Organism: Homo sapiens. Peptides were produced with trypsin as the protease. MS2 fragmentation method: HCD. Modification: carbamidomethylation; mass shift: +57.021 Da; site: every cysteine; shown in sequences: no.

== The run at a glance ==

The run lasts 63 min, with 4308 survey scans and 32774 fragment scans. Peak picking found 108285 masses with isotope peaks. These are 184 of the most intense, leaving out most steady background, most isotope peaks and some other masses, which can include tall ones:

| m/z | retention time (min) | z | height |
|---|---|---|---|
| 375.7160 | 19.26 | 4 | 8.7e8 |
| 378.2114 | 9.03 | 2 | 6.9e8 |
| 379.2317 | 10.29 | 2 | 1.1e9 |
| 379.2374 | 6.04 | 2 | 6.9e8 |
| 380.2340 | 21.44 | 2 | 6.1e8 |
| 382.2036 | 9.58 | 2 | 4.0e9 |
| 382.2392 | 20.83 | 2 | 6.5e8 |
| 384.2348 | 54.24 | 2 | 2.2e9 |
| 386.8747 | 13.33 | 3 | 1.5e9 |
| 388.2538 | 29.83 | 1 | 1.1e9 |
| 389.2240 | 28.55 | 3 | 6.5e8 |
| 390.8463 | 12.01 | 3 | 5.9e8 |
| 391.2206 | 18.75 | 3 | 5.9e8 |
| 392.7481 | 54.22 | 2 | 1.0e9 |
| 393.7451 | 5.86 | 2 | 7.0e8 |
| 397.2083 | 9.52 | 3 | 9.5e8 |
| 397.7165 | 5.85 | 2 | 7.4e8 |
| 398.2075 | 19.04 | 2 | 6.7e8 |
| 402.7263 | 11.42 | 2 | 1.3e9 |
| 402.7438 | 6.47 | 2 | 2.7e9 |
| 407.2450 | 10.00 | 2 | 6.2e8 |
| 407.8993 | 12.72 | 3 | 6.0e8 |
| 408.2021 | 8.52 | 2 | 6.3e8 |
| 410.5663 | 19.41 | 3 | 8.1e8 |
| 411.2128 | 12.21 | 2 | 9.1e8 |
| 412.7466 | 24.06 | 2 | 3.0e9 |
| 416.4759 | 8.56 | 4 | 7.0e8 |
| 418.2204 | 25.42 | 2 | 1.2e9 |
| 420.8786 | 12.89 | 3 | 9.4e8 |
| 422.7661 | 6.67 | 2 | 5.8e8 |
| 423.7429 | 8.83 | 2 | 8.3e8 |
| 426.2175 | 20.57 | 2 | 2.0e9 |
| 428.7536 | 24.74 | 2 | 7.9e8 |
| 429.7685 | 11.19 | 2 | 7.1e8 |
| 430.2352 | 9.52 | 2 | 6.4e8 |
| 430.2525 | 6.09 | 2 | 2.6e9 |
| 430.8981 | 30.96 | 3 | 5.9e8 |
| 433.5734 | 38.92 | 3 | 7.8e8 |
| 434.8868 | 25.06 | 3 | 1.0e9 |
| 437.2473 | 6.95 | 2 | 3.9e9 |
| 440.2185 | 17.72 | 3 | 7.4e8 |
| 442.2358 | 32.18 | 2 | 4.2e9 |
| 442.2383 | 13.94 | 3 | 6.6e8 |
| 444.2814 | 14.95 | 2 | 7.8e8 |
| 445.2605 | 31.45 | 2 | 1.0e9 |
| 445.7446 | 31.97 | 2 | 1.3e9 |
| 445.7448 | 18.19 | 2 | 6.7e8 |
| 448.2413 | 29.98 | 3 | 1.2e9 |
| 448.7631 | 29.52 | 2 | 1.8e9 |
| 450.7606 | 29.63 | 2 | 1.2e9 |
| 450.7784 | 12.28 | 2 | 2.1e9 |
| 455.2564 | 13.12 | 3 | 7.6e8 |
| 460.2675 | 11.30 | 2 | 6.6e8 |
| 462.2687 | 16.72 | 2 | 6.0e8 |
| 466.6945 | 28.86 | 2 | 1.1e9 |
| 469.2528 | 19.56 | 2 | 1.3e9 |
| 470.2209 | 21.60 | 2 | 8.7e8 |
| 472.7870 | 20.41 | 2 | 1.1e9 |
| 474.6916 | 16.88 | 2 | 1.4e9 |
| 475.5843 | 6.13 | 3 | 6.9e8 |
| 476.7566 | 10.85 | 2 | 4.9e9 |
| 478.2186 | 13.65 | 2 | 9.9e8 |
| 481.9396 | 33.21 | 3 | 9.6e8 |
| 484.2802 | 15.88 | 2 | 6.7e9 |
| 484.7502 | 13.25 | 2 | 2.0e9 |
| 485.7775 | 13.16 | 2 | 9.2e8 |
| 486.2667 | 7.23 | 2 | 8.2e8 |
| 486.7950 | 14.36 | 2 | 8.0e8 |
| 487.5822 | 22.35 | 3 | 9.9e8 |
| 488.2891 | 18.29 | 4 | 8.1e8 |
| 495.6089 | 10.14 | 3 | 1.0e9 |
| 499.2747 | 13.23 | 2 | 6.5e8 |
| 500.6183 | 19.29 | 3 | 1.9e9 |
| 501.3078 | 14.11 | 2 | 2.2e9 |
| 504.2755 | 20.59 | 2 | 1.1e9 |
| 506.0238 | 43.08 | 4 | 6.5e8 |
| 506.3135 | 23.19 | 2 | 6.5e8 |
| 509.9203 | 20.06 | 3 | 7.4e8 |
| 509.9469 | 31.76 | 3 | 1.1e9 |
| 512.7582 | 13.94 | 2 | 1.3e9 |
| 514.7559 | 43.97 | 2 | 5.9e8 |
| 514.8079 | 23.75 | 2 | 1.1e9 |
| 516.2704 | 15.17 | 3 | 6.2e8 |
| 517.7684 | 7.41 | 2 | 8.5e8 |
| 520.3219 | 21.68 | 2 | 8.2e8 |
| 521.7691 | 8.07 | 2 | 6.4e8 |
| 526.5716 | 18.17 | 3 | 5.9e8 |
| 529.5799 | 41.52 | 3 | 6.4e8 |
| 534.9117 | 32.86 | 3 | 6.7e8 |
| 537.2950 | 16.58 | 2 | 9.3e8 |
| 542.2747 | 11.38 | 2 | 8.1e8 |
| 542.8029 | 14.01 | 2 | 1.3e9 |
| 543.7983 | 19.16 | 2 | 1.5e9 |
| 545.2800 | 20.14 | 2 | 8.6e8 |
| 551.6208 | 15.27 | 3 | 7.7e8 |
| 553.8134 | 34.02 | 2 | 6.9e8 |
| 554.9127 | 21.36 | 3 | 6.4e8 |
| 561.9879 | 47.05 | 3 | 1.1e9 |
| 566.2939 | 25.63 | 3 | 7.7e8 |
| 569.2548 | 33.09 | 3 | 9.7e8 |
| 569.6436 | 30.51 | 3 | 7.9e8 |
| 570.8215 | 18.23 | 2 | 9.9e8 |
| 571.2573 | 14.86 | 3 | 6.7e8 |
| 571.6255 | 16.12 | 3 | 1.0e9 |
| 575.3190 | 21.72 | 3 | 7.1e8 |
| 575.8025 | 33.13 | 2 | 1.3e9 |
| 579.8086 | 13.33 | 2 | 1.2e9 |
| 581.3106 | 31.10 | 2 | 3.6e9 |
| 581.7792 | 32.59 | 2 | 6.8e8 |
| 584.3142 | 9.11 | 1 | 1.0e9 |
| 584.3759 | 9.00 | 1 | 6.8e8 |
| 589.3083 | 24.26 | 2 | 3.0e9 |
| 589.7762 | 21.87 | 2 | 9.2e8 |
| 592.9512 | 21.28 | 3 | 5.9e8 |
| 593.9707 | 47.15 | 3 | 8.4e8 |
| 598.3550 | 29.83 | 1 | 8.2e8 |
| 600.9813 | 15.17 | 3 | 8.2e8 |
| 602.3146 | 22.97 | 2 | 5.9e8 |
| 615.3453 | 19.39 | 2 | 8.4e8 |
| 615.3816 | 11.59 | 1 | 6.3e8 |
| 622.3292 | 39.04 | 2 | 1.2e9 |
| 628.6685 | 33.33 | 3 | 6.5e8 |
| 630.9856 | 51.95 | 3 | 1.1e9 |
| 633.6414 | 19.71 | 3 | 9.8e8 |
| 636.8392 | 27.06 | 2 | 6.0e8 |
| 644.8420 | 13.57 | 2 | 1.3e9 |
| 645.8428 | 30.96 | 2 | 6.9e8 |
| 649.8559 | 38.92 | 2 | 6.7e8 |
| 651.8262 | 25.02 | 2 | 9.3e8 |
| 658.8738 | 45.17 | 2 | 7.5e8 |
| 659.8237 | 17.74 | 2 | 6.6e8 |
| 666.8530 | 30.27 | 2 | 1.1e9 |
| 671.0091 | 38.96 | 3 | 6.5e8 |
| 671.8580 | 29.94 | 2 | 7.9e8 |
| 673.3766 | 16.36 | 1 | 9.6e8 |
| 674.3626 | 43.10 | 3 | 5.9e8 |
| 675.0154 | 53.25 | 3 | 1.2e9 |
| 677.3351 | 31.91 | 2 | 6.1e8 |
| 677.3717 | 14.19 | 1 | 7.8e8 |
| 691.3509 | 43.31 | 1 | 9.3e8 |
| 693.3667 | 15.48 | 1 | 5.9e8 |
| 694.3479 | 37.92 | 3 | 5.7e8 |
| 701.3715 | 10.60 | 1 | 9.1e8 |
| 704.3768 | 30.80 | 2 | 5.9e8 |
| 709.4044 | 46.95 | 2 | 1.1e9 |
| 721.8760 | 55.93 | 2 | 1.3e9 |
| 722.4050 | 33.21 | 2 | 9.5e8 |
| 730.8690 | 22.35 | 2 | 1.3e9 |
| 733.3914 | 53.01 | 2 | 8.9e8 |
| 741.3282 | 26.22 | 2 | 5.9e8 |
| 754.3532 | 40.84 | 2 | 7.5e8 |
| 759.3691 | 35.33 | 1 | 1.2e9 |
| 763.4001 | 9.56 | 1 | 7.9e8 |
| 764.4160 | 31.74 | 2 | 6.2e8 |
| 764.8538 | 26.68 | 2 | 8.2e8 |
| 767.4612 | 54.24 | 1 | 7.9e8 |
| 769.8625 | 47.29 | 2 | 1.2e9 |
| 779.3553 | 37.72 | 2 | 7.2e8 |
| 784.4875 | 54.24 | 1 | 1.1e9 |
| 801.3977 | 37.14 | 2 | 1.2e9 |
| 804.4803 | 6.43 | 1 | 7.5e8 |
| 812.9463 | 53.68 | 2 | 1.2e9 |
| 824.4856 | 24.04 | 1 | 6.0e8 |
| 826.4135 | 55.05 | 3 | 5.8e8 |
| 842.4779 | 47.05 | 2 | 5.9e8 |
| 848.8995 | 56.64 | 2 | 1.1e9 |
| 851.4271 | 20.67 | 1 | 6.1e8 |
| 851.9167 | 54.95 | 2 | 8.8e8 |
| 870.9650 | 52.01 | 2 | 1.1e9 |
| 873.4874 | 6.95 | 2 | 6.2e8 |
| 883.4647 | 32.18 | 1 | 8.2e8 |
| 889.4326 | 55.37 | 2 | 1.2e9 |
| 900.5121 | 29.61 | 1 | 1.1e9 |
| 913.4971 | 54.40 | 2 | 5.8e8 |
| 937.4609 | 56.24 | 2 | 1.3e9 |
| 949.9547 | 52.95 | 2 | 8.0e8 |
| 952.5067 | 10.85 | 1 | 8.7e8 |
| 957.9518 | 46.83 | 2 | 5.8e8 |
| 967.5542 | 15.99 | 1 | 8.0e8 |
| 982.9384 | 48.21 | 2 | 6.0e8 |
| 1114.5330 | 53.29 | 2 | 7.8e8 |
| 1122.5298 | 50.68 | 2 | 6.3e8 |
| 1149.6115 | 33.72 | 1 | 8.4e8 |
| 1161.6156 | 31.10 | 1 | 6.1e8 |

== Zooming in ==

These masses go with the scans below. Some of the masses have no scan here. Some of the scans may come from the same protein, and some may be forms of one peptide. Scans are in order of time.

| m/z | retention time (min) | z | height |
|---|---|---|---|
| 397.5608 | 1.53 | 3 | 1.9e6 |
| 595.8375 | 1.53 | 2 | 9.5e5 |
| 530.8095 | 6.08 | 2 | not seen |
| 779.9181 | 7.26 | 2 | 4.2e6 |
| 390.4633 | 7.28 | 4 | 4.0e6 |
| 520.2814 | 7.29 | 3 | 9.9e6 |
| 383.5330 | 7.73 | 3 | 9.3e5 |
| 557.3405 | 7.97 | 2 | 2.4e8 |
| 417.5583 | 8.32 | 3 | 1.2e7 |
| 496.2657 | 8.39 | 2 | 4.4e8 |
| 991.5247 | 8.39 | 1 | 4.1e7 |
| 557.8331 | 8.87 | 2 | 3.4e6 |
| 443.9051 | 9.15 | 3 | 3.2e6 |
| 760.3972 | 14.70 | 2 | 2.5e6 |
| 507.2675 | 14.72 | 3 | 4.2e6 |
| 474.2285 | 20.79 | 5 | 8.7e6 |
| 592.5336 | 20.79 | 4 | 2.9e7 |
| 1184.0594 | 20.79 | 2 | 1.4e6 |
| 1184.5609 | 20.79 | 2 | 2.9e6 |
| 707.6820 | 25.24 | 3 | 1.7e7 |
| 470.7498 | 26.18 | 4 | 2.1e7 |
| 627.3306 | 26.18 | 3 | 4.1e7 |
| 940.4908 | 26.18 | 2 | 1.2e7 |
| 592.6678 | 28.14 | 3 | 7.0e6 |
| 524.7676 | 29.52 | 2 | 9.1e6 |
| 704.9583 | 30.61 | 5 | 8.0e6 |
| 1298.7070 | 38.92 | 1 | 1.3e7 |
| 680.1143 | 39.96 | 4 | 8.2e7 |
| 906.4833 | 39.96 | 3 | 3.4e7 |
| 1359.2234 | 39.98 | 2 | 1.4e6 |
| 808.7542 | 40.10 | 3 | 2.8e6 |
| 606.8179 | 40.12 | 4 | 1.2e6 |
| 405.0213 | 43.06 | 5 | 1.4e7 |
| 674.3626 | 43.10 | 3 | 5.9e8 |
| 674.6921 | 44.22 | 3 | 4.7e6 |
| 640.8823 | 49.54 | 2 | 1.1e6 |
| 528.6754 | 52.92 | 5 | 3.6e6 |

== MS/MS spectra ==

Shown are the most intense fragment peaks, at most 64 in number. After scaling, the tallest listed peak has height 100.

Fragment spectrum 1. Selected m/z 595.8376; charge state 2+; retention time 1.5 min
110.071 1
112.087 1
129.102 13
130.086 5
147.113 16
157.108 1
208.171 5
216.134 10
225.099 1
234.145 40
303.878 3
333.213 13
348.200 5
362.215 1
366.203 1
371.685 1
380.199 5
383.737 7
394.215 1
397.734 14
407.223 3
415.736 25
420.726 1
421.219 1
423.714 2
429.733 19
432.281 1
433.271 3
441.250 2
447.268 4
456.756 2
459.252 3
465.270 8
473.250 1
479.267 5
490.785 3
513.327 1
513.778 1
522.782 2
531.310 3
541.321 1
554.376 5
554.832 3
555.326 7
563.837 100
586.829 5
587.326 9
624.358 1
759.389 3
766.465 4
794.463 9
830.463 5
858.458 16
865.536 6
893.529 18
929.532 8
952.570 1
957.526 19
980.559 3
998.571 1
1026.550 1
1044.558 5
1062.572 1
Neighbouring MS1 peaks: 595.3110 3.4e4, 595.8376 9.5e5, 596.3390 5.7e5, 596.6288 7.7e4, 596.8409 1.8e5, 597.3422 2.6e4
Proposed sequence: RKQQM(ox)AVVSK
Confidence: almost certain, 99%
Could also be: none
From: Aminomethyltransferase, mitochondrial (AMT, P48728)
Interpreted peaks: 563.837 parent-CH4SO++, 234.145 y2, 429.733 b7++, 957.526 b8, 893.529 b8-CH4SO, 147.113 y1, 858.458 b7, 129.102 y1-H2O, 333.213 y3, 216.134 y2-H2O, 794.463 b7-CH4SO, 587.326 parent-NH3++, 929.532 a8, 830.463 a7, 1044.558 b9, 130.086 y1-NH3, 380.199 b6++, 479.267 b8++, 586.829 parent-H2O++, 759.389 b6, 980.559 b9-CH4SO, 522.782 b9++, 421.219 b7-NH3++, 420.726 b7-H2O++, 513.327 a4, 1026.550 b9-H2O, 432.281 y4, 371.685 b6-NH3++, 541.321 b4, 112.087 imm(R-NH3), 513.778 b9-H2O++, 624.358 b5-CH4SO

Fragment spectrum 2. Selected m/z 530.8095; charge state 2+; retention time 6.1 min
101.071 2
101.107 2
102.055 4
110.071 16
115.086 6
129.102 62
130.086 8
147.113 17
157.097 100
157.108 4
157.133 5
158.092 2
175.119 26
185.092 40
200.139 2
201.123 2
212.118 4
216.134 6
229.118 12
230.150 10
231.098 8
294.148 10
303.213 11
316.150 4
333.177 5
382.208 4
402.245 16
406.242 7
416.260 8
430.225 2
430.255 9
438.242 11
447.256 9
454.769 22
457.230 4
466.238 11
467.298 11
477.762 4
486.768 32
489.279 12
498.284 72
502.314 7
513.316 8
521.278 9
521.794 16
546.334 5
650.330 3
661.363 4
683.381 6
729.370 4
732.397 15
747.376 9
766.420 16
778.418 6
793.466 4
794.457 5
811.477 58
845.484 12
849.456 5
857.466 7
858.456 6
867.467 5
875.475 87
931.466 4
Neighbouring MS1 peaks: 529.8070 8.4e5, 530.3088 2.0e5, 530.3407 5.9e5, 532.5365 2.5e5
Proposed sequence: SKIADGSVKR
Confidence: highly likely, 85%
Could also be: none
From: Aldo-keto reductase family 1 member C1 (AKR1C1, Q04828) (or a close relative)
Interpreted peaks: 175.119 y1, 732.397 y7, 845.484 y8, 303.213 y2, 216.134 b2, 546.334 y5, 157.108 y1-H2O, 661.363 y6, 101.107 imm(K), 158.092 y1-NH3

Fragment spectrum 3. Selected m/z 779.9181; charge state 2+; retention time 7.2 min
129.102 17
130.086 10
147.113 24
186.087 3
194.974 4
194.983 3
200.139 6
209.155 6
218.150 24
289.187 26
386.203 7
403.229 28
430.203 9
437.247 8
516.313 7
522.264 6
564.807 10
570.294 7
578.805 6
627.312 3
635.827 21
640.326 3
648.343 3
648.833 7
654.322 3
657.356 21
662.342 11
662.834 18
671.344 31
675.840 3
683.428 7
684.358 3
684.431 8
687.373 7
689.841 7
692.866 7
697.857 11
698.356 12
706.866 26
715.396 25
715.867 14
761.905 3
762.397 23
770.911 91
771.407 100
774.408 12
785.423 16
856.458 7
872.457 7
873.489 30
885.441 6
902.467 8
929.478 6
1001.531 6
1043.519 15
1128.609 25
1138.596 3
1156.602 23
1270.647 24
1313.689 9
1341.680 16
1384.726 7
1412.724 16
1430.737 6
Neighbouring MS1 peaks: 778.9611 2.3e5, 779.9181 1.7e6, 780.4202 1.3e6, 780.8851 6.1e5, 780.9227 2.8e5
Proposed sequence: ESGRKVQSGNINAAK
Confidence: almost certain, 99%
Could also be: none
From: T-complex protein 1 subunit gamma (CCT3, P49368)
Interpreted peaks: 771.407 parent-NH3++, 770.911 parent-H2O++, 671.344 b13++, 403.229 y4, 706.866 b14++, 289.187 y3, 1128.609 a11, 715.396 y14++, 1270.647 b12, 218.150 y2, 147.113 y1, 1156.602 b11, 635.827 b12++, 662.834 b13-NH3++, 129.102 y1-H2O, 785.423 b7, 1412.724 b14, 1341.680 b13, 1043.519 b10, 774.408 y8, 698.356 b14-NH3++, 697.857 b14-H2O++, 662.342 b13-H2O++, 130.086 y1-NH3, 1313.689 a13, 430.203 b4, 902.467 y9, 386.203 y4-NH3, 570.294 b11-NH3++, 1384.726 a14, 516.313 y5, 687.373 y7, 872.457 b8, 1001.531 y10, 885.441 y9-NH3, 522.264 b10++, 578.805 b11++, 929.478 b9, 200.139 y2-H2O, 186.087 int NA, 627.312 b12-NH3++, 1138.596 b11-H2O

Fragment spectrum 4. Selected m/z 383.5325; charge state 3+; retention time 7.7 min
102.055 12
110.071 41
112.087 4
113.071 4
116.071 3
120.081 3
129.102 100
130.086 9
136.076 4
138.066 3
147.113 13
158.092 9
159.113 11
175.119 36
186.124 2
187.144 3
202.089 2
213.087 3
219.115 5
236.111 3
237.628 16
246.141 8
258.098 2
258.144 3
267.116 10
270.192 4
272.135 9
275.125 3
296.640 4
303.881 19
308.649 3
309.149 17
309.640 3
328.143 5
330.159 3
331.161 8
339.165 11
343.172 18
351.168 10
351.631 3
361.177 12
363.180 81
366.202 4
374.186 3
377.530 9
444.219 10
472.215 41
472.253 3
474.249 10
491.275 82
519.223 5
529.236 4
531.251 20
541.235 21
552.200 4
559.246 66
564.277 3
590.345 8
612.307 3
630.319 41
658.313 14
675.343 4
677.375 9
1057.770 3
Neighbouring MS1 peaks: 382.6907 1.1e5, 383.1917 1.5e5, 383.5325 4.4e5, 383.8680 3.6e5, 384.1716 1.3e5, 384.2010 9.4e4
Proposed sequence: RN(deam)AESVKGMR
Confidence: highly likely, 90%
Could also be: none
From: Myosin-6 (MYH6, P13533) (or a close relative)
Interpreted peaks: 491.275 y4, 363.180 y3, 559.246 b5, 472.215 b4, 630.319 a6, 175.119 y1, 541.235 b5-H2O, 531.251 a5, 343.172 b3, 237.628 y4-NH3++, 658.313 b6, 102.055 imm(E), 444.219 a4, 474.249 y4-NH3, 158.092 y1-NH3, 272.135 b2, 677.375 y6, 377.530 parent-H2O+++, 590.345 y5, 246.141 y4++, 112.087 imm(R-NH3), 186.124 int KG

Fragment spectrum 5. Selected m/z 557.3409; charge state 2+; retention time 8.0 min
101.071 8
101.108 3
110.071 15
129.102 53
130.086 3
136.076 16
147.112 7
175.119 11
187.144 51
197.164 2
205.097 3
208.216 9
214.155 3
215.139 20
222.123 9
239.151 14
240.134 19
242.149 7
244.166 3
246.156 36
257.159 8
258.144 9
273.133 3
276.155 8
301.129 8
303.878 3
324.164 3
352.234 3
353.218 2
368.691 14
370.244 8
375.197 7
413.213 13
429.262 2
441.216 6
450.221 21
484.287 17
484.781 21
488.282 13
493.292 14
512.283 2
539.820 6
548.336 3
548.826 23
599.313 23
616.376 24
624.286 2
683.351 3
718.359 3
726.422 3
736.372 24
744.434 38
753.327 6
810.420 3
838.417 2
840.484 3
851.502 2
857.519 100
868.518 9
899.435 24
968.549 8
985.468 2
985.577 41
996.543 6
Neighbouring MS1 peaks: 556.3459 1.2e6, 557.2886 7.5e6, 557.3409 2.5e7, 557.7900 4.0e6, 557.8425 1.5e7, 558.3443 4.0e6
Proposed sequence: KQIQKLEAR
Confidence: about even, 50%
Could also be: KQLQKLEAR (about even, 50%)
The sequence fits with Ile and with Leu.
From: Myosin-6 (MYH6, P13533) (or a close relative)
Interpreted peaks (best match): 857.519 y7, 985.577 y8, 744.434 y6, 246.156 y2, 616.376 y5, 548.826 parent-NH3++, 484.781 y8-NH3++, 240.134 b2-NH3, 484.287 y8-H2O++, 239.151 b2-H2O, 493.292 y8++, 488.282 y4, 175.119 y1, 868.518 b7, 257.159 b2, 101.071 imm(Q), 968.549 y8-NH3, 370.244 b3, 242.149 int QI, 375.197 y3, 352.234 b3-H2O, 840.484 y7-NH3, 726.422 y6-H2O, 101.108 a1, 548.336 parent-H2O++, 214.155 int QI-CO, 353.218 b3-NH3, 851.502 b7-NH3, 429.262 y7++
Another precursor seems to contribute: TLYHSVHEK, 2+, precursor 557.29. Ions: 147.112 y1, 215.139 b2, 276.155 y2, 413.213 y3, 512.283 y4, 599.313 y5, 736.372 y6, 838.417 b7, 899.435 y7

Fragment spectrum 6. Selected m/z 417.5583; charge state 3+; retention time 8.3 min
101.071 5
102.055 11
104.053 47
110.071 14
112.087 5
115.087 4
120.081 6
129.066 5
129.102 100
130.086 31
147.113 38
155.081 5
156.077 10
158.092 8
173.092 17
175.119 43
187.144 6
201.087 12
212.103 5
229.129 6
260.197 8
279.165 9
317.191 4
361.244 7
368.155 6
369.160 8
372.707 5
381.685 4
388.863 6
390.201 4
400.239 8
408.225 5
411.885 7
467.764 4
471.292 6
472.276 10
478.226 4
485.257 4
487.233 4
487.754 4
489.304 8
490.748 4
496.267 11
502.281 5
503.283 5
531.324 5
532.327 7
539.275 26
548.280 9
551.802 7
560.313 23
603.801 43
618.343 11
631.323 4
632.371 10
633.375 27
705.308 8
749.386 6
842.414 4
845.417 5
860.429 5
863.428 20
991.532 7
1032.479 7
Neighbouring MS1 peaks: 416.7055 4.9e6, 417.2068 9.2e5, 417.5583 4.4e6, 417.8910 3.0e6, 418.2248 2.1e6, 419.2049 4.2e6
Proposed sequence: MKKNMEQTIK
Confidence: almost certain, 99%
Could also be: none
From: Myosin-6 (MYH6, P13533) (or a close relative)
Interpreted peaks: 129.102 y1-H2O, 104.053 imm(M), 147.113 y1, 130.086 y1-NH3, 560.313 y9++, 863.428 y7, 102.055 imm(E), 496.267 y8++, 618.343 y5, 472.276 y4-NH3, 489.304 y4, 260.197 y2, 991.532 y8, 411.885 parent-NH3+++, 551.802 y9-NH3++, 361.244 y3, 749.386 y6, 471.292 y4-H2O, 845.417 y7-H2O, 101.071 imm(Q), 502.281 b4, 485.257 b4-NH3, 487.754 y8-NH3++, 487.233 b8-H2O++, 381.685 b6++

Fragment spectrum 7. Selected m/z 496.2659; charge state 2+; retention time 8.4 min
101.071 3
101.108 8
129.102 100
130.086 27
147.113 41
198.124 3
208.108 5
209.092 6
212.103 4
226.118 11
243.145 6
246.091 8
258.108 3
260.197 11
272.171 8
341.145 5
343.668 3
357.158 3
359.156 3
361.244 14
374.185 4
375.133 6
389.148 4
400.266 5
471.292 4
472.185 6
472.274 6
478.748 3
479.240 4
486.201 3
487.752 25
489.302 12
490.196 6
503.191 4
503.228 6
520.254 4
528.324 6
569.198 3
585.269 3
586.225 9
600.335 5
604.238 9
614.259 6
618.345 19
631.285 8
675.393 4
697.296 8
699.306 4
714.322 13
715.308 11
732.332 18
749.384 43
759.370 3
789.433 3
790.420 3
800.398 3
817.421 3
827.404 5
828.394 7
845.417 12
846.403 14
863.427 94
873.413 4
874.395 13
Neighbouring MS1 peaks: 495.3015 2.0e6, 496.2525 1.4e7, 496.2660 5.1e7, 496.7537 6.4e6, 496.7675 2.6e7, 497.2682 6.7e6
Against scan 6, this peptide measures about 259.14 Da lighter. Recurring here: scan 6's y1, y2, y3, y4, y5, y6 and y7. Shifted by that mass: that scan's b4 to 243.145 (b2 here).
Proposed sequence: KNMEQTIK
Confidence: almost certain, 99%
Could also be: none
From: Myosin-6 (MYH6, P13533) (or a close relative)
Interpreted peaks: 129.102 y1-H2O, 863.427 y7, 749.384 y6, 147.113 y1, 130.086 y1-NH3, 487.752 parent-NH3++, 618.345 y5, 732.332 b6, 846.403 y7-NH3, 361.244 y3, 714.322 b6-H2O, 845.417 b7, 489.302 y4, 260.197 y2, 715.308 b6-NH3, 226.118 b2-NH3, 631.285 b5, 246.091 int NM, 101.108 a1, 828.394 b7-NH3, 503.228 b4, 375.133 int NME, 490.196 int MEQT, 472.274 y4-NH3, 243.145 b2, 614.259 b5-NH3, 341.145 int EQT-H2O, 827.404 b7-H2O, 600.335 y5-H2O, 471.292 y4-H2O, 503.191 int NMEQ, 374.185 b3, 389.148 int MEQ, 486.201 b4-NH3, 101.071 imm(Q), 817.421 a7, 357.158 b3-NH3, 258.108 int EQ, 359.156 int EQT

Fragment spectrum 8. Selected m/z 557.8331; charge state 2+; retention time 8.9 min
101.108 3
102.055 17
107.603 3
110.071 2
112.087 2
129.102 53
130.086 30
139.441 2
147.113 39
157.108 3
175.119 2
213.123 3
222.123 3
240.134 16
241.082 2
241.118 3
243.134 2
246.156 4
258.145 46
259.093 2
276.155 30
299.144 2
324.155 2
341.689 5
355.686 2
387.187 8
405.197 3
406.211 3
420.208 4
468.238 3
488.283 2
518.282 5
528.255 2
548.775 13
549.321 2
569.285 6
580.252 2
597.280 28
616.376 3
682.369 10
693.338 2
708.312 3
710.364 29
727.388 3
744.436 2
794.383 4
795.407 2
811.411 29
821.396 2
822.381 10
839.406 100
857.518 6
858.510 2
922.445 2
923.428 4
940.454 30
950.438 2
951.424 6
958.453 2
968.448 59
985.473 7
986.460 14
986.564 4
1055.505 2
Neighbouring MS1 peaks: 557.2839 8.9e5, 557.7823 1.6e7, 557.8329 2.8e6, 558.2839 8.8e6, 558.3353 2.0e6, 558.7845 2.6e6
Proposed sequence: KQ(deam)IQKLEAR
Confidence: about even, 45%
Could also be: KQ(deam)LQKLEAR (about even, 45%)
The sequence fits with Ile and with Leu.
From: Myosin-6 (MYH6, P13533) (or a close relative)
Interpreted peaks (best match): 258.145 b2, 102.055 imm(E), 240.134 b2-H2O, 857.518 y7, 986.564 y8, 246.156 y2, 616.376 y5, 101.108 a1, 241.118 b2-NH3, 157.108 y1-H2O, 744.436 y6, 549.321 parent-NH3++, 112.087 imm(R-NH3), 488.283 y4, 175.119 y1

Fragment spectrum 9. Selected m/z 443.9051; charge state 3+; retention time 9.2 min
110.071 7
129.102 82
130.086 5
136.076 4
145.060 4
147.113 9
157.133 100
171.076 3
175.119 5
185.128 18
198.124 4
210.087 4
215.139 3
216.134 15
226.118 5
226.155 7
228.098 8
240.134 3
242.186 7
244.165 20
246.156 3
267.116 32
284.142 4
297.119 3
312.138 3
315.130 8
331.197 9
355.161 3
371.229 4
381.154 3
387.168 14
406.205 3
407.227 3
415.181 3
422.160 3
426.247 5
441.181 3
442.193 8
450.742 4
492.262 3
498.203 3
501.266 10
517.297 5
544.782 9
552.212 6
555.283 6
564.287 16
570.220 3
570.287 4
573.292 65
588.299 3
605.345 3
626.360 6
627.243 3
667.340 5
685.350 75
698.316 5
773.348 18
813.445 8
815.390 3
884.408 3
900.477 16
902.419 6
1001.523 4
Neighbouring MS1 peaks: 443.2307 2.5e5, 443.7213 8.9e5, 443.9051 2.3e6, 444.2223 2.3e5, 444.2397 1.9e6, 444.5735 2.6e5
Proposed sequence: AIGSTSKPQESPK
Confidence: almost certain, 99%
Could also be: none
From: DNA repair protein XRCC1 (XRCC1, P18887)
Interpreted peaks: 157.133 a2, 129.102 y1-H2O, 685.350 y6, 573.292 y11++, 244.165 y2, 185.128 b2, 564.287 y11-H2O++, 900.477 y8, 216.134 int SK, 501.266 y9++, 331.197 y3, 147.113 y1, 544.782 y10++, 813.445 y7, 442.193 int PQES, 226.155 y2-H2O, 667.340 y6-H2O, 226.118 int PQ, 130.086 y1-NH3, 450.742 y8++, 1001.523 y9, 198.124 int PQ-CO, 570.287 y5-H2O, 145.060 int GS, 355.161 int PQE, 407.227 y7++, 492.262 y9-H2O++, 588.299 y5

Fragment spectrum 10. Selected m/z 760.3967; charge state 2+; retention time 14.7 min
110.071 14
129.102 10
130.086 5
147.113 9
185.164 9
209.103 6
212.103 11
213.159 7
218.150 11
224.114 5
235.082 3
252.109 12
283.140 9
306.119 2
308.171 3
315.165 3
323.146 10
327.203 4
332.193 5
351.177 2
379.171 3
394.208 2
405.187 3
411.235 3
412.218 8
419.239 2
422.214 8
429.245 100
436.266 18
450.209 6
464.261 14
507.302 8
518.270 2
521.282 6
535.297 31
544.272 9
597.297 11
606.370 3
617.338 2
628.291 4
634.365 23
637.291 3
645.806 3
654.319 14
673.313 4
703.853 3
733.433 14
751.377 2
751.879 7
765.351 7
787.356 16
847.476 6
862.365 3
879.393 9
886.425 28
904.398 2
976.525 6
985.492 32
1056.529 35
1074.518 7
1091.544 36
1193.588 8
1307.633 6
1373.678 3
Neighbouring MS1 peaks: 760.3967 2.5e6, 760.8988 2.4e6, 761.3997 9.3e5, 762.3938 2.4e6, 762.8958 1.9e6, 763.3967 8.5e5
Proposed sequence: IVNHAVVNEDPNAK
Confidence: almost certain, 99%
Could also be: none
From: Kinesin-like protein KIF13A (KIF13A, Q9H1H9)
Interpreted peaks: 429.245 y4, 1091.544 b10, 1056.529 y10, 985.492 y9, 535.297 b5, 886.425 y8, 634.365 b6, 436.266 a4, 787.356 y7, 733.433 b7, 464.261 b4, 110.071 imm(H), 654.319 y12++, 252.109 int NH, 597.297 y11++, 218.150 y2, 212.103 int PN, 129.102 y1-H2O, 323.146 int NHA, 283.140 int PNA, 147.113 y1, 185.164 a2, 544.272 y5, 507.302 a5, 422.214 int VNHA, 1193.588 y11, 412.218 y4-NH3, 1074.518 b10-NH3, 751.879 parent-NH3++, 213.159 b2, 976.525 b9, 1307.633 y12, 209.103 int HA, 847.476 b8, 224.114 int NH-CO, 130.086 y1-NH3, 332.193 y3, 327.203 b3, 673.313 y6, 703.853 y13++, 645.806 y12-NH3++, 606.370 a6, 411.235 y4-H2O, 315.165 y3-NH3, 308.171 int HAV, 1373.678 b13, 518.270 b5-NH3, 351.177 int VNH, 617.338 b6-NH3

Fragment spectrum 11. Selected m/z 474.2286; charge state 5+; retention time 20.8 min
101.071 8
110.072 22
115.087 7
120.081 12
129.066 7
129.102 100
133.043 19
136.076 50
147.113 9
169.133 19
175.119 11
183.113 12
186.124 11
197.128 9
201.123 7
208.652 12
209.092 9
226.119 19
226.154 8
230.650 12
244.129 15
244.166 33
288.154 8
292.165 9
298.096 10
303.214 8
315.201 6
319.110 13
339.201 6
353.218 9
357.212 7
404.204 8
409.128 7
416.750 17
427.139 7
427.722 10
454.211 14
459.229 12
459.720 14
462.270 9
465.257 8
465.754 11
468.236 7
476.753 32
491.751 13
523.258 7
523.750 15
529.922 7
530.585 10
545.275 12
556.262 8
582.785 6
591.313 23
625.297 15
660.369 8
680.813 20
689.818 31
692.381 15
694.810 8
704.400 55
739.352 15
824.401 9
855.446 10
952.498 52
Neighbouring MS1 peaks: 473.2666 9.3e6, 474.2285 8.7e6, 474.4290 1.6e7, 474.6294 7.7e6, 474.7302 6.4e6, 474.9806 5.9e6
Proposed sequence: YKPVCNQVECHPYFNQRK
Confidence: almost certain, 99%
Could also be: none
From: Aldo-keto reductase family 1 member C1 (AKR1C1, Q04828) (or a close relative)
Interpreted peaks: 129.102 y1-H2O, 952.498 y7, 136.076 imm(Y), 476.753 y7++, 689.818 y10++, 110.072 imm(H), 680.813 y10-H2O++, 133.043 imm(C(cam)), 692.381 y5, 739.352 y11++, 625.297 y9++, 120.081 imm(F), 855.446 y6, 292.165 b2, 147.113 y1, 101.071 imm(Q), 303.214 y2, 409.128 int ECH-H2O, 468.236 y7-NH3++, 427.139 int ECH
Another precursor seems to contribute: DKLEFAPK, 2+, precursor 474.26. Ions: 244.129 b2, 244.166 y2, 315.201 y3, 357.212 b3, 462.270 y4, 591.313 y5, 704.400 y6

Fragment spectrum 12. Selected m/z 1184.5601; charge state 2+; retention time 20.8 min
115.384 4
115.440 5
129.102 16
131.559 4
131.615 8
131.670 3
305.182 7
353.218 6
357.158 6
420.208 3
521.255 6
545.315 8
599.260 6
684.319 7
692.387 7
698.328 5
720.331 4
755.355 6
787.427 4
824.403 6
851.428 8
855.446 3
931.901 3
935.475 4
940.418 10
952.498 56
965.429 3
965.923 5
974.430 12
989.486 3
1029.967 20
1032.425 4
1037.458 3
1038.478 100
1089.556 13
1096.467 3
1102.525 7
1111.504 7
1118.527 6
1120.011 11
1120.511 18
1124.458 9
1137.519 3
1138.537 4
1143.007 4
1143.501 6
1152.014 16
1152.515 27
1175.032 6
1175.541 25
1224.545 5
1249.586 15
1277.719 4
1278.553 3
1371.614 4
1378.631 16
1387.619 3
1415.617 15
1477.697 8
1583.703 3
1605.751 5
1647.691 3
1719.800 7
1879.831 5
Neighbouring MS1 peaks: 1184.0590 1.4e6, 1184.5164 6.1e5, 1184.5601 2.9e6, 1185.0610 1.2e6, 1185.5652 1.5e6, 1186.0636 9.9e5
Proposed sequence: YKPVCNQVECHPYFNQRK picked at isotope +1
Confidence: almost certain, 99%
Could also be: none
From: Aldo-keto reductase family 1 member C1 (AKR1C1, Q04828) (or a close relative)
Interpreted peaks: 1038.478 y16++, 952.498 y7, 1175.541 parent-NH3++, 1029.967 y16-NH3++, 1378.631 y10, 129.102 y1-H2O, 1249.586 y9, 1415.617 b11, 1089.556 y8, 940.418 y14++, 1477.697 y11, 545.315 y4, 1102.525 y17++, 1719.800 y13, 692.387 y5, 1118.527 b9, 357.158 int PVC, 599.260 int PVCNQ, 1879.831 y14, 1605.751 y12, 698.328 int PVCNQV, 935.475 y7-NH3, 855.446 y6, 1387.619 a11, 1278.553 b10, 931.901 y14-NH3++, 989.486 b8

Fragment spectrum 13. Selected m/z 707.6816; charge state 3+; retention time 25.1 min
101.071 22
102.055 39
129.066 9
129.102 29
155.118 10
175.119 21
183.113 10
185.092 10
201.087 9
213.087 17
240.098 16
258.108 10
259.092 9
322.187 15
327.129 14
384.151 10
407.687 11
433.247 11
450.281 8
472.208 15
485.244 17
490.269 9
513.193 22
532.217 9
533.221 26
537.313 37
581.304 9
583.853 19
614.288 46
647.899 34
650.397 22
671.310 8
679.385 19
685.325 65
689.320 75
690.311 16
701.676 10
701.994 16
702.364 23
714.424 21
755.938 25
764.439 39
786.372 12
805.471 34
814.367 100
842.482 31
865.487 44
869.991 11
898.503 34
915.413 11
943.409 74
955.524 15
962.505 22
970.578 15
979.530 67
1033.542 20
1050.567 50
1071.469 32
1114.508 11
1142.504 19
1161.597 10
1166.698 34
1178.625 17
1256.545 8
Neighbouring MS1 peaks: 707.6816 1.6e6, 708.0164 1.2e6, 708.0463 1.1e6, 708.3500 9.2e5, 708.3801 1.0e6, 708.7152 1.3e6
Proposed sequence: RQAEEAEEQANTNLSKFR
Confidence: almost certain, 99%
Could also be: none
From: Myosin-6 (MYH6, P13533) (or a close relative)
Interpreted peaks: 814.367 b7, 943.409 b8, 979.530 y8, 685.325 b6, 1050.567 y9, 614.288 b5, 865.487 y7, 102.055 imm(E), 764.439 y6, 537.313 y4, 1071.469 b9, 650.397 y5, 101.071 imm(Q), 962.505 y8-NH3, 175.119 y1, 1033.542 y9-NH3, 1142.504 b10, 485.244 b4, 1178.625 y10, 240.098 int EQ-H2O, 472.208 b8++, 322.187 y2, 786.372 a7, 407.687 b7++, 433.247 y7++, 1114.508 a10, 915.413 a8, 258.108 int EQ, 1161.597 y10-NH3, 701.676 parent-H2O+++, 259.092 int EE, 581.304 y10-NH3++, 490.269 y8++, 201.087 int AE, 450.281 y3, 1256.545 b11

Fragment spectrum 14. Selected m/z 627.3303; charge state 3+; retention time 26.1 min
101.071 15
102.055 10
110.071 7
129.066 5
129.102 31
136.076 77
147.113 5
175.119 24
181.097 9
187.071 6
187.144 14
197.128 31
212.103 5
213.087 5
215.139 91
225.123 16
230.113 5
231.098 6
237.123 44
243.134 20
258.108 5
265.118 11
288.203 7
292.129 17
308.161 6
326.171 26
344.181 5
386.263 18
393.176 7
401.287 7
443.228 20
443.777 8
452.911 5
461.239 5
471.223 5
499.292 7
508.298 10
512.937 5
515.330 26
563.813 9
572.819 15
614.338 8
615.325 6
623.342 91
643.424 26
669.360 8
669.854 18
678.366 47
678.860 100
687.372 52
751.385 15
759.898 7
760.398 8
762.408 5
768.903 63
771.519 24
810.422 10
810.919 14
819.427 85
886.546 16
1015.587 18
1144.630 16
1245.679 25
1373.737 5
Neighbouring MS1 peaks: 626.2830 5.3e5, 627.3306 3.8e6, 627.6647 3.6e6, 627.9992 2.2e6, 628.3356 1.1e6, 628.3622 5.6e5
Proposed sequence: ELTYQTEEDKKNLLR
Confidence: almost certain, 99%
Could also be: none
From: Myosin-6 (MYH6, P13533)
Interpreted peaks: 678.860 y11-NH3++, 623.342 y10++, 215.139 a2, 819.427 y13++, 136.076 imm(Y), 768.903 y12++, 687.372 y11++, 678.366 y11-H2O++, 237.123 int TY-CO, 515.330 y4, 643.424 y5, 326.171 b3-H2O, 1245.679 y10, 175.119 y1, 771.519 y6, 243.134 b2, 1015.587 y8, 386.263 y6++, 292.129 int YQ, 886.546 y7, 225.123 b2-H2O, 1144.630 y9, 572.819 y9++, 101.071 imm(Q), 810.919 y13-NH3++, 265.118 int TY, 508.298 y8++, 102.055 a1, 810.422 y13-H2O++, 563.813 y9-H2O++, 614.338 y10-H2O++, 443.777 y7++, 760.398 y12-H2O++ 13C, 499.292 y8-H2O++, 759.898 y12-H2O++, 393.176 int TYQ, 288.203 y2, 401.287 y3, 231.098 int TE, 344.181 b3, 213.087 int TE-H2O, 1373.737 y11, 512.937 y12+++, 230.113 int QT, 212.103 int QT-H2O

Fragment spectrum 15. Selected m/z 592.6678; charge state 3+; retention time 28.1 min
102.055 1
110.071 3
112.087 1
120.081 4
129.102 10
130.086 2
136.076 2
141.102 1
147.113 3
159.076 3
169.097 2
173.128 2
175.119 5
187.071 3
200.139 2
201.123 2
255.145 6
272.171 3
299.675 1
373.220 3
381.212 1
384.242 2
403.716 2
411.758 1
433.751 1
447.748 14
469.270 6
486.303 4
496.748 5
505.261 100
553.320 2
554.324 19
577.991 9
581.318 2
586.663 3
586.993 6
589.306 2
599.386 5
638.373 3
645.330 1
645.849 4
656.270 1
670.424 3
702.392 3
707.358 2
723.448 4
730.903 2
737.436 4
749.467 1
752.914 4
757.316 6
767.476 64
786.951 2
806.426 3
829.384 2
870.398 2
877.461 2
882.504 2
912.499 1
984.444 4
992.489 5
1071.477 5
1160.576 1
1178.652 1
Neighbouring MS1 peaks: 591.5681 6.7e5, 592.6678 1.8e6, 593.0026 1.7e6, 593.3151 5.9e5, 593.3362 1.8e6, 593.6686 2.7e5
Proposed sequence: DAVRRPQADPALLTPR
Confidence: almost certain, 99%
Could also be: none
From: Translation initiation factor IF-2, mitochondrial (MTIF2, P46199)
Interpreted peaks: 505.261 b9++, 767.476 y7, 554.324 y15+++, 447.748 b8++, 586.993 parent-NH3+++, 255.145 y2-NH3, 992.489 b9-NH3, 599.386 y5, 175.119 y1, 496.748 b9-NH3++, 486.303 y4, 645.849 b12++, 752.914 b14++, 702.392 b13++, 187.071 b2, 159.076 a2, 806.426 b7-NH3, 670.424 y6, 586.663 parent-H2O+++, 373.220 y3, 272.171 y2, 403.716 b7-NH3++, 384.242 y7++, 589.306 b11++, 581.318 b5-NH3, 877.461 b8-NH3, 786.951 y14-NH3++, 882.504 y8, 169.097 int PA, 141.102 int PA-CO, 749.467 y7-H2O, 1160.576 b11-NH3, 1178.652 y11, 112.087 imm(R-NH3), 299.675 b5++

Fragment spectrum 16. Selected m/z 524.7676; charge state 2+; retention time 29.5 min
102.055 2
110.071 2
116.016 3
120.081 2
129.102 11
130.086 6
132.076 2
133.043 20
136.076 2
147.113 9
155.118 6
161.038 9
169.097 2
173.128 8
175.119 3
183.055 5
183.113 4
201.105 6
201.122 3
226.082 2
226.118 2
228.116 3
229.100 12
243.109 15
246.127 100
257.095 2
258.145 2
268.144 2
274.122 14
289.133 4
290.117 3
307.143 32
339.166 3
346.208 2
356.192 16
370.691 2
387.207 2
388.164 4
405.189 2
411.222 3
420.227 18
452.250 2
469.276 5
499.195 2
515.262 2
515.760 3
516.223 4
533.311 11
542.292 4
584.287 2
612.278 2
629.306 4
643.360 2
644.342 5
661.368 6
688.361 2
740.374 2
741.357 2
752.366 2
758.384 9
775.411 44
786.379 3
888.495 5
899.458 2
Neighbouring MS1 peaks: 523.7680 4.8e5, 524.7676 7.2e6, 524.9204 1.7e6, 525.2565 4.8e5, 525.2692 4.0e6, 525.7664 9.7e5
Proposed sequence: CINQLLCK
Confidence: almost certain, 99%
Could also be: none
From: Selenoprotein P (SELENOP, P49908)
Interpreted peaks: 246.127 a2, 775.411 y6, 307.143 y2, 133.043 a1, 420.227 y3, 356.192 int INQ, 243.109 int NQ, 274.122 b2, 533.311 y4, 129.102 y1-H2O, 147.113 y1, 758.384 y6-NH3, 130.086 y1-NH3, 661.368 y5, 644.342 y5-NH3, 888.495 y7, 469.276 int INQL, 629.306 b5, 289.133 y2-H2O, 516.223 b4, 388.164 b3, 515.760 parent-H2O++, 290.117 y2-NH3, 612.278 b5-NH3, 499.195 b4-NH3, 387.207 int LLC, 515.262 int QLLC

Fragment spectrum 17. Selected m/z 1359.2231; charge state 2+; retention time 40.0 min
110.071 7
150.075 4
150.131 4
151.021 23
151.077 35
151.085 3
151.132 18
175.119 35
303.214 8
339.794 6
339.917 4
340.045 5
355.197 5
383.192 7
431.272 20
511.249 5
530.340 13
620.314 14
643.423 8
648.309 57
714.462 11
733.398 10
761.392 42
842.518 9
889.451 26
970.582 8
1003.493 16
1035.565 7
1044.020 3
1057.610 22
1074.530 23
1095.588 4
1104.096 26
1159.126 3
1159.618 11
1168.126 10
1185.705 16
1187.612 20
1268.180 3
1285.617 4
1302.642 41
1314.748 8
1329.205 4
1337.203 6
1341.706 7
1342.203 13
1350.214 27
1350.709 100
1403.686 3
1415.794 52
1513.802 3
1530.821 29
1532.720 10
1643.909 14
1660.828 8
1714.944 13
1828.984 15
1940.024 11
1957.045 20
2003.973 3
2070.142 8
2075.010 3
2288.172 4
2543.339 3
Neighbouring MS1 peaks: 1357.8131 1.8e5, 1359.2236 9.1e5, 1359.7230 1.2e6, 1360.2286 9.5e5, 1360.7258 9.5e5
Proposed sequence: (pyro)-QASIQHIQNAIDTEKSQQALVQKR
Confidence: almost certain, 99%
Could also be: none
From: ATP synthase peripheral stalk subunit b, mitochondrial (ATP5PB, P24539)
Interpreted peaks: 1350.709 parent-NH3++, 648.309 b6, 1415.794 y12, 761.392 b7, 1302.642 b12, 175.119 y1, 1530.821 y13, 1350.214 parent-H2O++, 1104.096 y19++, 889.451 b8, 1074.530 b10, 1057.610 y9, 1957.045 y17, 1187.612 b11, 431.272 y3, 1185.705 y10, 1003.493 b9, 1828.984 y16, 1643.909 y14, 620.314 a6, 530.340 y4, 1714.944 y15, 714.462 y6, 1159.618 y20-NH3++, 1940.024 y17-NH3, 733.398 a7, 1532.720 b14, 1168.126 y20++, 842.518 y7, 1660.828 b15, 643.423 y5, 970.582 y8, 303.214 y2, 2070.142 y18, 1314.748 y11, 1035.565 y18++, 383.192 b4, 110.071 imm(H), 355.197 a4, 511.249 b5, 1095.588 y19-NH3++, 1285.617 b12-NH3, 1268.180 y22++, 2543.339 b23, 2075.010 b19, 1159.126 y20-H2O++, 2003.973 b18, 1403.686 b13, 1513.802 y13-NH3

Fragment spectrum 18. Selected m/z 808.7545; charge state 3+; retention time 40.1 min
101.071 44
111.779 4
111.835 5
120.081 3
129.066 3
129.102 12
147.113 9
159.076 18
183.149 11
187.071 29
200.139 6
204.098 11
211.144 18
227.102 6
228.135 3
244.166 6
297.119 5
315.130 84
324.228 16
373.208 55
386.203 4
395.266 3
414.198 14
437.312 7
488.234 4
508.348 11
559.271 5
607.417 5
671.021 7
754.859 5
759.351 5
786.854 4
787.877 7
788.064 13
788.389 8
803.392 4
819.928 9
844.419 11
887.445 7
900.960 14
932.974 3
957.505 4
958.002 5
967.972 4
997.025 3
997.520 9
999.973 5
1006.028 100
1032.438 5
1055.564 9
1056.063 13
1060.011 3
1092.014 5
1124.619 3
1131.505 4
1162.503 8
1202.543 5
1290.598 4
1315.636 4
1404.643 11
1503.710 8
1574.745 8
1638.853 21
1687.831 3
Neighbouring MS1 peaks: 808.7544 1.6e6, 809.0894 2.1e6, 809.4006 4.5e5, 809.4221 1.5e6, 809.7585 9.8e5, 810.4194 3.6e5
Proposed sequence: DAQVPIILAVNKCDKAEADPEK
Confidence: almost certain, 99%
Could also be: none
From: Translation initiation factor IF-2, mitochondrial (MTIF2, P46199)
Interpreted peaks: 1006.028 y18++, 315.130 b3, 373.208 y3, 101.071 imm(Q), 187.071 b2, 211.144 int PI, 159.076 a2, 324.228 int PII, 900.960 y16++, 414.198 b4, 1056.063 y19++ 13C, 129.102 y1-H2O, 183.149 int PI-CO, 508.348 int PIILA, 844.419 y15++, 1404.643 y12, 1055.564 y19++, 997.520 y18-NH3++, 147.113 y1, 1503.710 y13, 1574.745 y14, 1162.503 y10, 887.445 y8, 437.312 int PIIL, 787.877 y14++, 227.102 int PE, 200.139 int KA, 958.002 y17++ 13C, 607.417 int PIILAV, 297.119 b3-H2O, 559.271 y5, 759.351 y7, 488.234 y4, 1290.598 y11, 957.505 y17++, 386.203 a4, 1687.831 y15, 997.025 y18-H2O++, 228.135 int QV

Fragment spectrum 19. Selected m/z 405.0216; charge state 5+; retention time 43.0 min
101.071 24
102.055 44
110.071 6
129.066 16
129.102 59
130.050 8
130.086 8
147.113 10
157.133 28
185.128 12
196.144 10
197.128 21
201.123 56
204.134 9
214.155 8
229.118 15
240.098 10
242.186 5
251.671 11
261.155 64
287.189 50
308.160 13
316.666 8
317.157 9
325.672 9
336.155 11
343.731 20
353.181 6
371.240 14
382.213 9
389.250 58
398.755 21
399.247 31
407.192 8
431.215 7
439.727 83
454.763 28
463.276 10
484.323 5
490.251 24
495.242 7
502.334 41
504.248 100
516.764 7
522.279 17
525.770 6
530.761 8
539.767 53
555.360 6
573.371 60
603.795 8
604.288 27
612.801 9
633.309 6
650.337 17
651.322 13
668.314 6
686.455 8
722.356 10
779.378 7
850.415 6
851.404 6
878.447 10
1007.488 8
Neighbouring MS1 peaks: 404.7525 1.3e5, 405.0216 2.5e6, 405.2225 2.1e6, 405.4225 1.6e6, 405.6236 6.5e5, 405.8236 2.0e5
Proposed sequence: DLQHRLDEAEQLALKGGK
Confidence: about even, 50%
Could also be: DLQHRLDEAEQIALKGGK (about even, 50%)
The sequence fits with Ile and with Leu.
From: Myosin-6 (MYH6, P13533) (or a close relative)
Interpreted peaks (best match): 504.248 b8++, 439.727 b7++, 261.155 y3, 573.371 y6, 129.102 y1-H2O, 389.250 y4, 201.123 a2, 539.767 b9++, 287.189 y6++, 102.055 imm(E), 502.334 y5, 399.247 y8-NH3++, 157.133 int LA-CO, 604.288 b10++, 101.071 imm(Q), 343.731 y7++, 522.279 int HRLD, 650.337 b5, 229.118 b2, 371.240 y4-H2O, 185.128 int LA, 251.671 y5++, 878.447 b7, 147.113 y1, 463.276 y9-H2O++, 382.213 b6++, 325.672 b5++, 204.134 y2, 317.157 b5-NH3++, 686.455 y7, 1007.488 b8, 130.086 y1-NH3, 316.666 b5-H2O++, 530.761 b9-H2O++, 495.242 b8-H2O++, 431.215 b7-NH3++, 633.309 b5-NH3, 110.071 imm(H), 668.314 b11++, 242.186 int LK

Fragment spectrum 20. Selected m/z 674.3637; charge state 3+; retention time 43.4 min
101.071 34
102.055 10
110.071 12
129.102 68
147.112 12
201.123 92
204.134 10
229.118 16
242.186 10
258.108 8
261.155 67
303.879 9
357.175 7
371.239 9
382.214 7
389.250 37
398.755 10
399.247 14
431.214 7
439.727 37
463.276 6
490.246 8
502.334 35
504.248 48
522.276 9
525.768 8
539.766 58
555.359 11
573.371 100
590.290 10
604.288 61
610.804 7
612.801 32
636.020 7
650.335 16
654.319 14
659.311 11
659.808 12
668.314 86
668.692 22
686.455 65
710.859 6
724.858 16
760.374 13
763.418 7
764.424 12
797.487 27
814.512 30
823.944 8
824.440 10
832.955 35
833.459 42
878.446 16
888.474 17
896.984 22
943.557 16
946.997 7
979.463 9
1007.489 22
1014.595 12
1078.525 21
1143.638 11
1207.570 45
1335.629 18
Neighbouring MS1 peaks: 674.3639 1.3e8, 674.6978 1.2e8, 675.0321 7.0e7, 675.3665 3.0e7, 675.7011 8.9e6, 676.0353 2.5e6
Proposed sequence: DLQHRLDEAEQLALKGGK
Confidence: about even, 50%
Could also be: DLQHRLDEAEQIALKGGK (about even, 50%)
The sequence fits with Ile and with Leu.
From: Myosin-6 (MYH6, P13533) (or a close relative)
Interpreted peaks (best match): 573.371 y6, 201.123 a2, 668.314 b11++, 129.102 y1-H2O, 261.155 y3, 686.455 y7, 604.288 b10++, 539.766 b9++, 504.248 b8++, 1207.570 b10, 833.459 y15++ 13C, 439.727 b7++, 389.250 y4, 832.955 y15++, 502.334 y5, 101.071 imm(Q), 814.512 y8, 797.487 y8-NH3, 1007.489 b8, 896.984 y16++, 668.692 parent-NH3+++, 1078.525 b9, 1335.629 b11, 888.474 y16-NH3++, 650.335 b5, 229.118 b2, 943.557 y9, 724.858 b12++, 878.446 b7, 399.247 y8-NH3++, 760.374 b13++, 659.808 b11-NH3++, 110.071 imm(H), 1014.595 y10, 764.424 y14++, 147.112 y1, 659.311 b11-H2O++, 1143.638 y11, 242.186 int LK, 204.134 y2, 102.055 imm(E), 824.440 y15-NH3++, 522.276 int HRLD, 371.239 y4-H2O, 258.108 int EQ, 823.944 y15-H2O++, 382.214 b6++, 431.214 b7-NH3++, 357.175 b3, 763.418 b6, 636.020 y17+++, 463.276 y9-H2O++

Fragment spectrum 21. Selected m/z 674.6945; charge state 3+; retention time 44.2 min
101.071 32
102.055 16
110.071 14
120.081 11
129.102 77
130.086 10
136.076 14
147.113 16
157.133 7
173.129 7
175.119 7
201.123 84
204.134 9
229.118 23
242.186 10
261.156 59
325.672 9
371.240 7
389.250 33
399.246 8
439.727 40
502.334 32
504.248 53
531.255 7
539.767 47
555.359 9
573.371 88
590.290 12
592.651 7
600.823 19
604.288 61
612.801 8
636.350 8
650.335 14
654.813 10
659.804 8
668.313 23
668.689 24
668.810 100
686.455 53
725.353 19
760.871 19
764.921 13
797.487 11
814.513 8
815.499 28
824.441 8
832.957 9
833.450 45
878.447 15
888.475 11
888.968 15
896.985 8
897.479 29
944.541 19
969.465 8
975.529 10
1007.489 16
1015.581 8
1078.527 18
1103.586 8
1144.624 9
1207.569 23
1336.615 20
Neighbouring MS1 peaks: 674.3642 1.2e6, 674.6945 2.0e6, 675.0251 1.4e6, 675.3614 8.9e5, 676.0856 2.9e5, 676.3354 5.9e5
Proposed sequence: DLQHRLDEAEQ(deam)LALKGGK
Confidence: about even, 50%
Could also be: DLQHRLDEAEQ(deam)IALKGGK (about even, 50%)
The sequence fits with Ile and with Leu.
From: Myosin-6 (MYH6, P13533) (or a close relative)
Interpreted peaks (best match): 668.810 b11++, 573.371 y6, 201.123 a2, 129.102 y1-H2O, 604.288 b10++, 261.156 y3, 504.248 b8++, 686.455 y7, 539.767 b9++, 833.450 y15++, 439.727 b7++, 389.250 y4, 502.334 y5, 101.071 imm(Q), 897.479 y16++, 815.499 y8, 668.689 parent-H2O+++, 1207.569 b10, 229.118 b2, 1336.615 b11, 944.541 y9, 725.353 b12++, 760.871 b13++, 1078.527 b9, 147.113 y1, 1007.489 b8, 102.055 imm(E), 878.447 b7, 888.968 y16-NH3++, 110.071 imm(H), 650.335 b5, 764.921 y14++, 888.475 y16-H2O++, 242.186 int LK, 130.086 y1-NH3, 204.134 y2, 1144.624 y11, 325.672 b5++, 824.441 y15-H2O++, 1015.581 y10, 659.804 b11-H2O++, 636.350 y17+++, 371.240 y4-H2O, 531.255 b9-NH3++

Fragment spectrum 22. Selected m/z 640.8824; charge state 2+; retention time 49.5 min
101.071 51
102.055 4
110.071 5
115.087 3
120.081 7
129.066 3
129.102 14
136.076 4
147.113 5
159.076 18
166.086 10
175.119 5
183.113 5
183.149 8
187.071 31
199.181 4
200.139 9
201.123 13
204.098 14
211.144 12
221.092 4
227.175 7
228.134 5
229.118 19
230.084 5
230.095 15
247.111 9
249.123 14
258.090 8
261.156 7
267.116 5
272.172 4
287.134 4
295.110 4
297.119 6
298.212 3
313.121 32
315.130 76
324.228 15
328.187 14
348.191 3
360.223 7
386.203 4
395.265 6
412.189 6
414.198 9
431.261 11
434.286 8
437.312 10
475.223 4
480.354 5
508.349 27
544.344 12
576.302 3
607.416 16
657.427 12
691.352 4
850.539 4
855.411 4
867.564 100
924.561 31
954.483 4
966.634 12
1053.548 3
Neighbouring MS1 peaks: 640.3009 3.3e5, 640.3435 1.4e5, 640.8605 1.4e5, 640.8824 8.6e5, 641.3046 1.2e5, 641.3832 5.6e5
Compared with scan 18, the neutral mass is about 1143.49 Da lighter. The peaks in common include scan 18's b2, b3, b4 and y1. Moved by the same mass, divided by the ion's charge: scan 18's y12 to 261.156 (y2 here), y13 to 360.223 (y3 here), y14 to 431.261 (y4 here), y15 to 544.344 (y5 here), y18++ to 434.286 (y8++ here).
Proposed sequence: DAQVPIILAVNK
Confidence: almost certain, 99%
Could also be: none
From: Translation initiation factor IF-2, mitochondrial (MTIF2, P46199)
Interpreted peaks: 867.564 y8, 315.130 b3, 101.071 imm(Q), 187.071 b2, 508.349 int PIILA, 159.076 a2, 607.416 int PIILAV, 324.228 int PII, 129.102 y1-H2O, 966.634 y9, 544.344 y5, 657.427 y6, 211.144 int PI, 431.261 y4, 437.312 int PIIL, 200.139 int QV-CO, 414.198 b4, 183.149 int PI-CO, 434.286 y8++, 360.223 y3, 261.156 y2, 227.175 int II, 297.119 b3-H2O, 147.113 y1, 228.134 int QV, 850.539 y8-NH3, 199.181 int II-CO, 386.203 a4, 287.134 a3, 298.212 int ILA

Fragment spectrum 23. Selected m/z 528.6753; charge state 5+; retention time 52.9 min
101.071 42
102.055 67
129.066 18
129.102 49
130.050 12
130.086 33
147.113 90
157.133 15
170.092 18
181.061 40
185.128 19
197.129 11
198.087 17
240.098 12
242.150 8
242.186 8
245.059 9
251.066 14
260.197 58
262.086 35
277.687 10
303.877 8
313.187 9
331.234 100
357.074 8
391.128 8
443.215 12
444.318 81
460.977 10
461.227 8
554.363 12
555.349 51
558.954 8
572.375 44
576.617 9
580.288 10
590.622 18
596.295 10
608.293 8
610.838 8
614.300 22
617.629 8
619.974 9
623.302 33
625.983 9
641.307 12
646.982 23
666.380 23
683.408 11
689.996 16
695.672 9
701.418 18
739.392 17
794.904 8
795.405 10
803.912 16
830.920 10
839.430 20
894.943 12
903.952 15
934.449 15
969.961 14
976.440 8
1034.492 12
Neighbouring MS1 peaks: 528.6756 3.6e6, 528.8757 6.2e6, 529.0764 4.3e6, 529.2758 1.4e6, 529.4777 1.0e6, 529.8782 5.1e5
Proposed sequence: NM(ox)EQTIKDLQHRLDEAEQIALK
Confidence: almost certain, 99%
Could also be: none
From: Myosin-6 (MYH6, P13533) (or a close relative)
Interpreted peaks: 331.234 y3, 147.113 y1, 444.318 y4, 102.055 imm(E), 260.197 y2, 555.349 y5-NH3, 129.102 y1-H2O, 572.375 y5, 101.071 imm(Q), 262.086 b2, 130.086 y1-NH3, 623.302 b15+++, 646.982 b16+++, 185.128 int IA, 701.418 y6, 198.087 b2-CH4SO, 689.996 b17+++, 157.133 int IA-CO, 934.449 b15++, 969.961 b16++, 1034.492 b17++, 683.408 y6-H2O, 580.288 b14+++, 245.059 b2-NH3, 313.187 int QIA, 391.128 b3, 976.440 b8, 242.150 int LQ, 242.186 y2-H2O

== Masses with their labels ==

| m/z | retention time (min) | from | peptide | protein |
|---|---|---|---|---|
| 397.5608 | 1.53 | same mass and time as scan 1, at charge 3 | RKQQM(ox)AVVSK | AMT |
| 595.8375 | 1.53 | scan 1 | RKQQM(ox)AVVSK | AMT |
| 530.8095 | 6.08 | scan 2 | SKIADGSVKR | AKR1C1 (or a close relative) |
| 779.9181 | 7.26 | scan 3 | ESGRKVQSGNINAAK | CCT3 |
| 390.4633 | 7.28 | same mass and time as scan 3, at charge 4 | ESGRKVQSGNINAAK | CCT3 |
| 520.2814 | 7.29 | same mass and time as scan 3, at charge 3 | ESGRKVQSGNINAAK | CCT3 |
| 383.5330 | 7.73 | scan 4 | RN(deam)AESVKGMR | MYH6 (or a close relative) |
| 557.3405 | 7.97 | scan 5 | KQIQKLEAR (I or L uncertain) | MYH6 (or a close relative) |
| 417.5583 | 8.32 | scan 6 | MKKNMEQTIK | MYH6 (or a close relative) |
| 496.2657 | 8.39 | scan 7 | KNMEQTIK | MYH6 (or a close relative) |
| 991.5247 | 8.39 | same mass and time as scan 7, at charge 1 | KNMEQTIK | MYH6 (or a close relative) |
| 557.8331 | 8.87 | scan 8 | KQ(deam)IQKLEAR (I or L uncertain) | MYH6 (or a close relative) |
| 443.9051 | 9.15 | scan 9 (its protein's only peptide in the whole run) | AIGSTSKPQESPK | XRCC1 (rests on one peptide) |
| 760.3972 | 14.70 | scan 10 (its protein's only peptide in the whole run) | IVNHAVVNEDPNAK | KIF13A (rests on one peptide) |
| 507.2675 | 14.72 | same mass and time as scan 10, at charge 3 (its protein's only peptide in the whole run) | IVNHAVVNEDPNAK | KIF13A (rests on one peptide) |
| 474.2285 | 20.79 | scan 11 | YKPVCNQVECHPYFNQRK | AKR1C1 (or a close relative) |
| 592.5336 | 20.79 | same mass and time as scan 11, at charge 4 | YKPVCNQVECHPYFNQRK | AKR1C1 (or a close relative) |
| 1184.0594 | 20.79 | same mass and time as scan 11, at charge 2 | YKPVCNQVECHPYFNQRK | AKR1C1 (or a close relative) |
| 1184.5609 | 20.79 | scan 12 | YKPVCNQVECHPYFNQRK picked at isotope +1 | AKR1C1 (or a close relative) |
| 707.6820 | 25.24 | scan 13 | RQAEEAEEQANTNLSKFR | MYH6 (or a close relative) |
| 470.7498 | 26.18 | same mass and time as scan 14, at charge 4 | ELTYQTEEDKKNLLR | MYH6 |
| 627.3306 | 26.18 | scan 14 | ELTYQTEEDKKNLLR | MYH6 |
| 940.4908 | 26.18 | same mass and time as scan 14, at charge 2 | ELTYQTEEDKKNLLR | MYH6 |
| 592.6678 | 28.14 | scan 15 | DAVRRPQADPALLTPR | MTIF2 |
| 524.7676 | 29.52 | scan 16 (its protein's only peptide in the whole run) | CINQLLCK | SELENOP (rests on one peptide) |
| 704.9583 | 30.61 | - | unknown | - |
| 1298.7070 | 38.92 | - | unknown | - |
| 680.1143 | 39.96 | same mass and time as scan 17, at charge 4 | (pyro)-QASIQHIQNAIDTEKSQQALVQKR | ATP5PB |
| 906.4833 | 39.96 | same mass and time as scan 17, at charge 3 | (pyro)-QASIQHIQNAIDTEKSQQALVQKR | ATP5PB |
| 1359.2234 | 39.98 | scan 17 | (pyro)-QASIQHIQNAIDTEKSQQALVQKR | ATP5PB |
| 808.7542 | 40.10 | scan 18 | DAQVPIILAVNKCDKAEADPEK | MTIF2 |
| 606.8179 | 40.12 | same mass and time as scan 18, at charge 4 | DAQVPIILAVNKCDKAEADPEK | MTIF2 |
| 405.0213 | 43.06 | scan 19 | DLQHRLDEAEQLALKGGK (I or L uncertain) | MYH6 (or a close relative) |
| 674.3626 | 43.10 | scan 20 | DLQHRLDEAEQLALKGGK (I or L uncertain) | MYH6 (or a close relative) |
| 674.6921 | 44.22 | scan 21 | DLQHRLDEAEQ(deam)LALKGGK (I or L uncertain) | MYH6 (or a close relative) |
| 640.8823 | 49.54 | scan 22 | DAQVPIILAVNK | MTIF2 |
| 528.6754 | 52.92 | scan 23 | NM(ox)EQTIKDLQHRLDEAEQIALK | MYH6 (or a close relative) |

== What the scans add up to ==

- Scans 2, 11 and 12: 2 peptides of Aldo-keto reductase family 1 member C1 (AKR1C1, Q04828). These scans cover residues 67-76 and 184-201 of its 323 residues. Each could also come from a close relative.
- Scans 4, 5, 6, 7, 8, 13, 14, 19, 20, 21 and 23: 8 peptides of Myosin-6 (MYH6, P13533). These scans cover residues 1784-1820, 1834-1843, 1851-1865 and 1882-1899 of its 1939 residues. 7 of the peptides could also come from a close relative.
- Scans 15, 18 and 22: 3 peptides of Translation initiation factor IF-2, mitochondrial (MTIF2, P46199). These scans cover residues 164-179 and 278-299 of its 727 residues.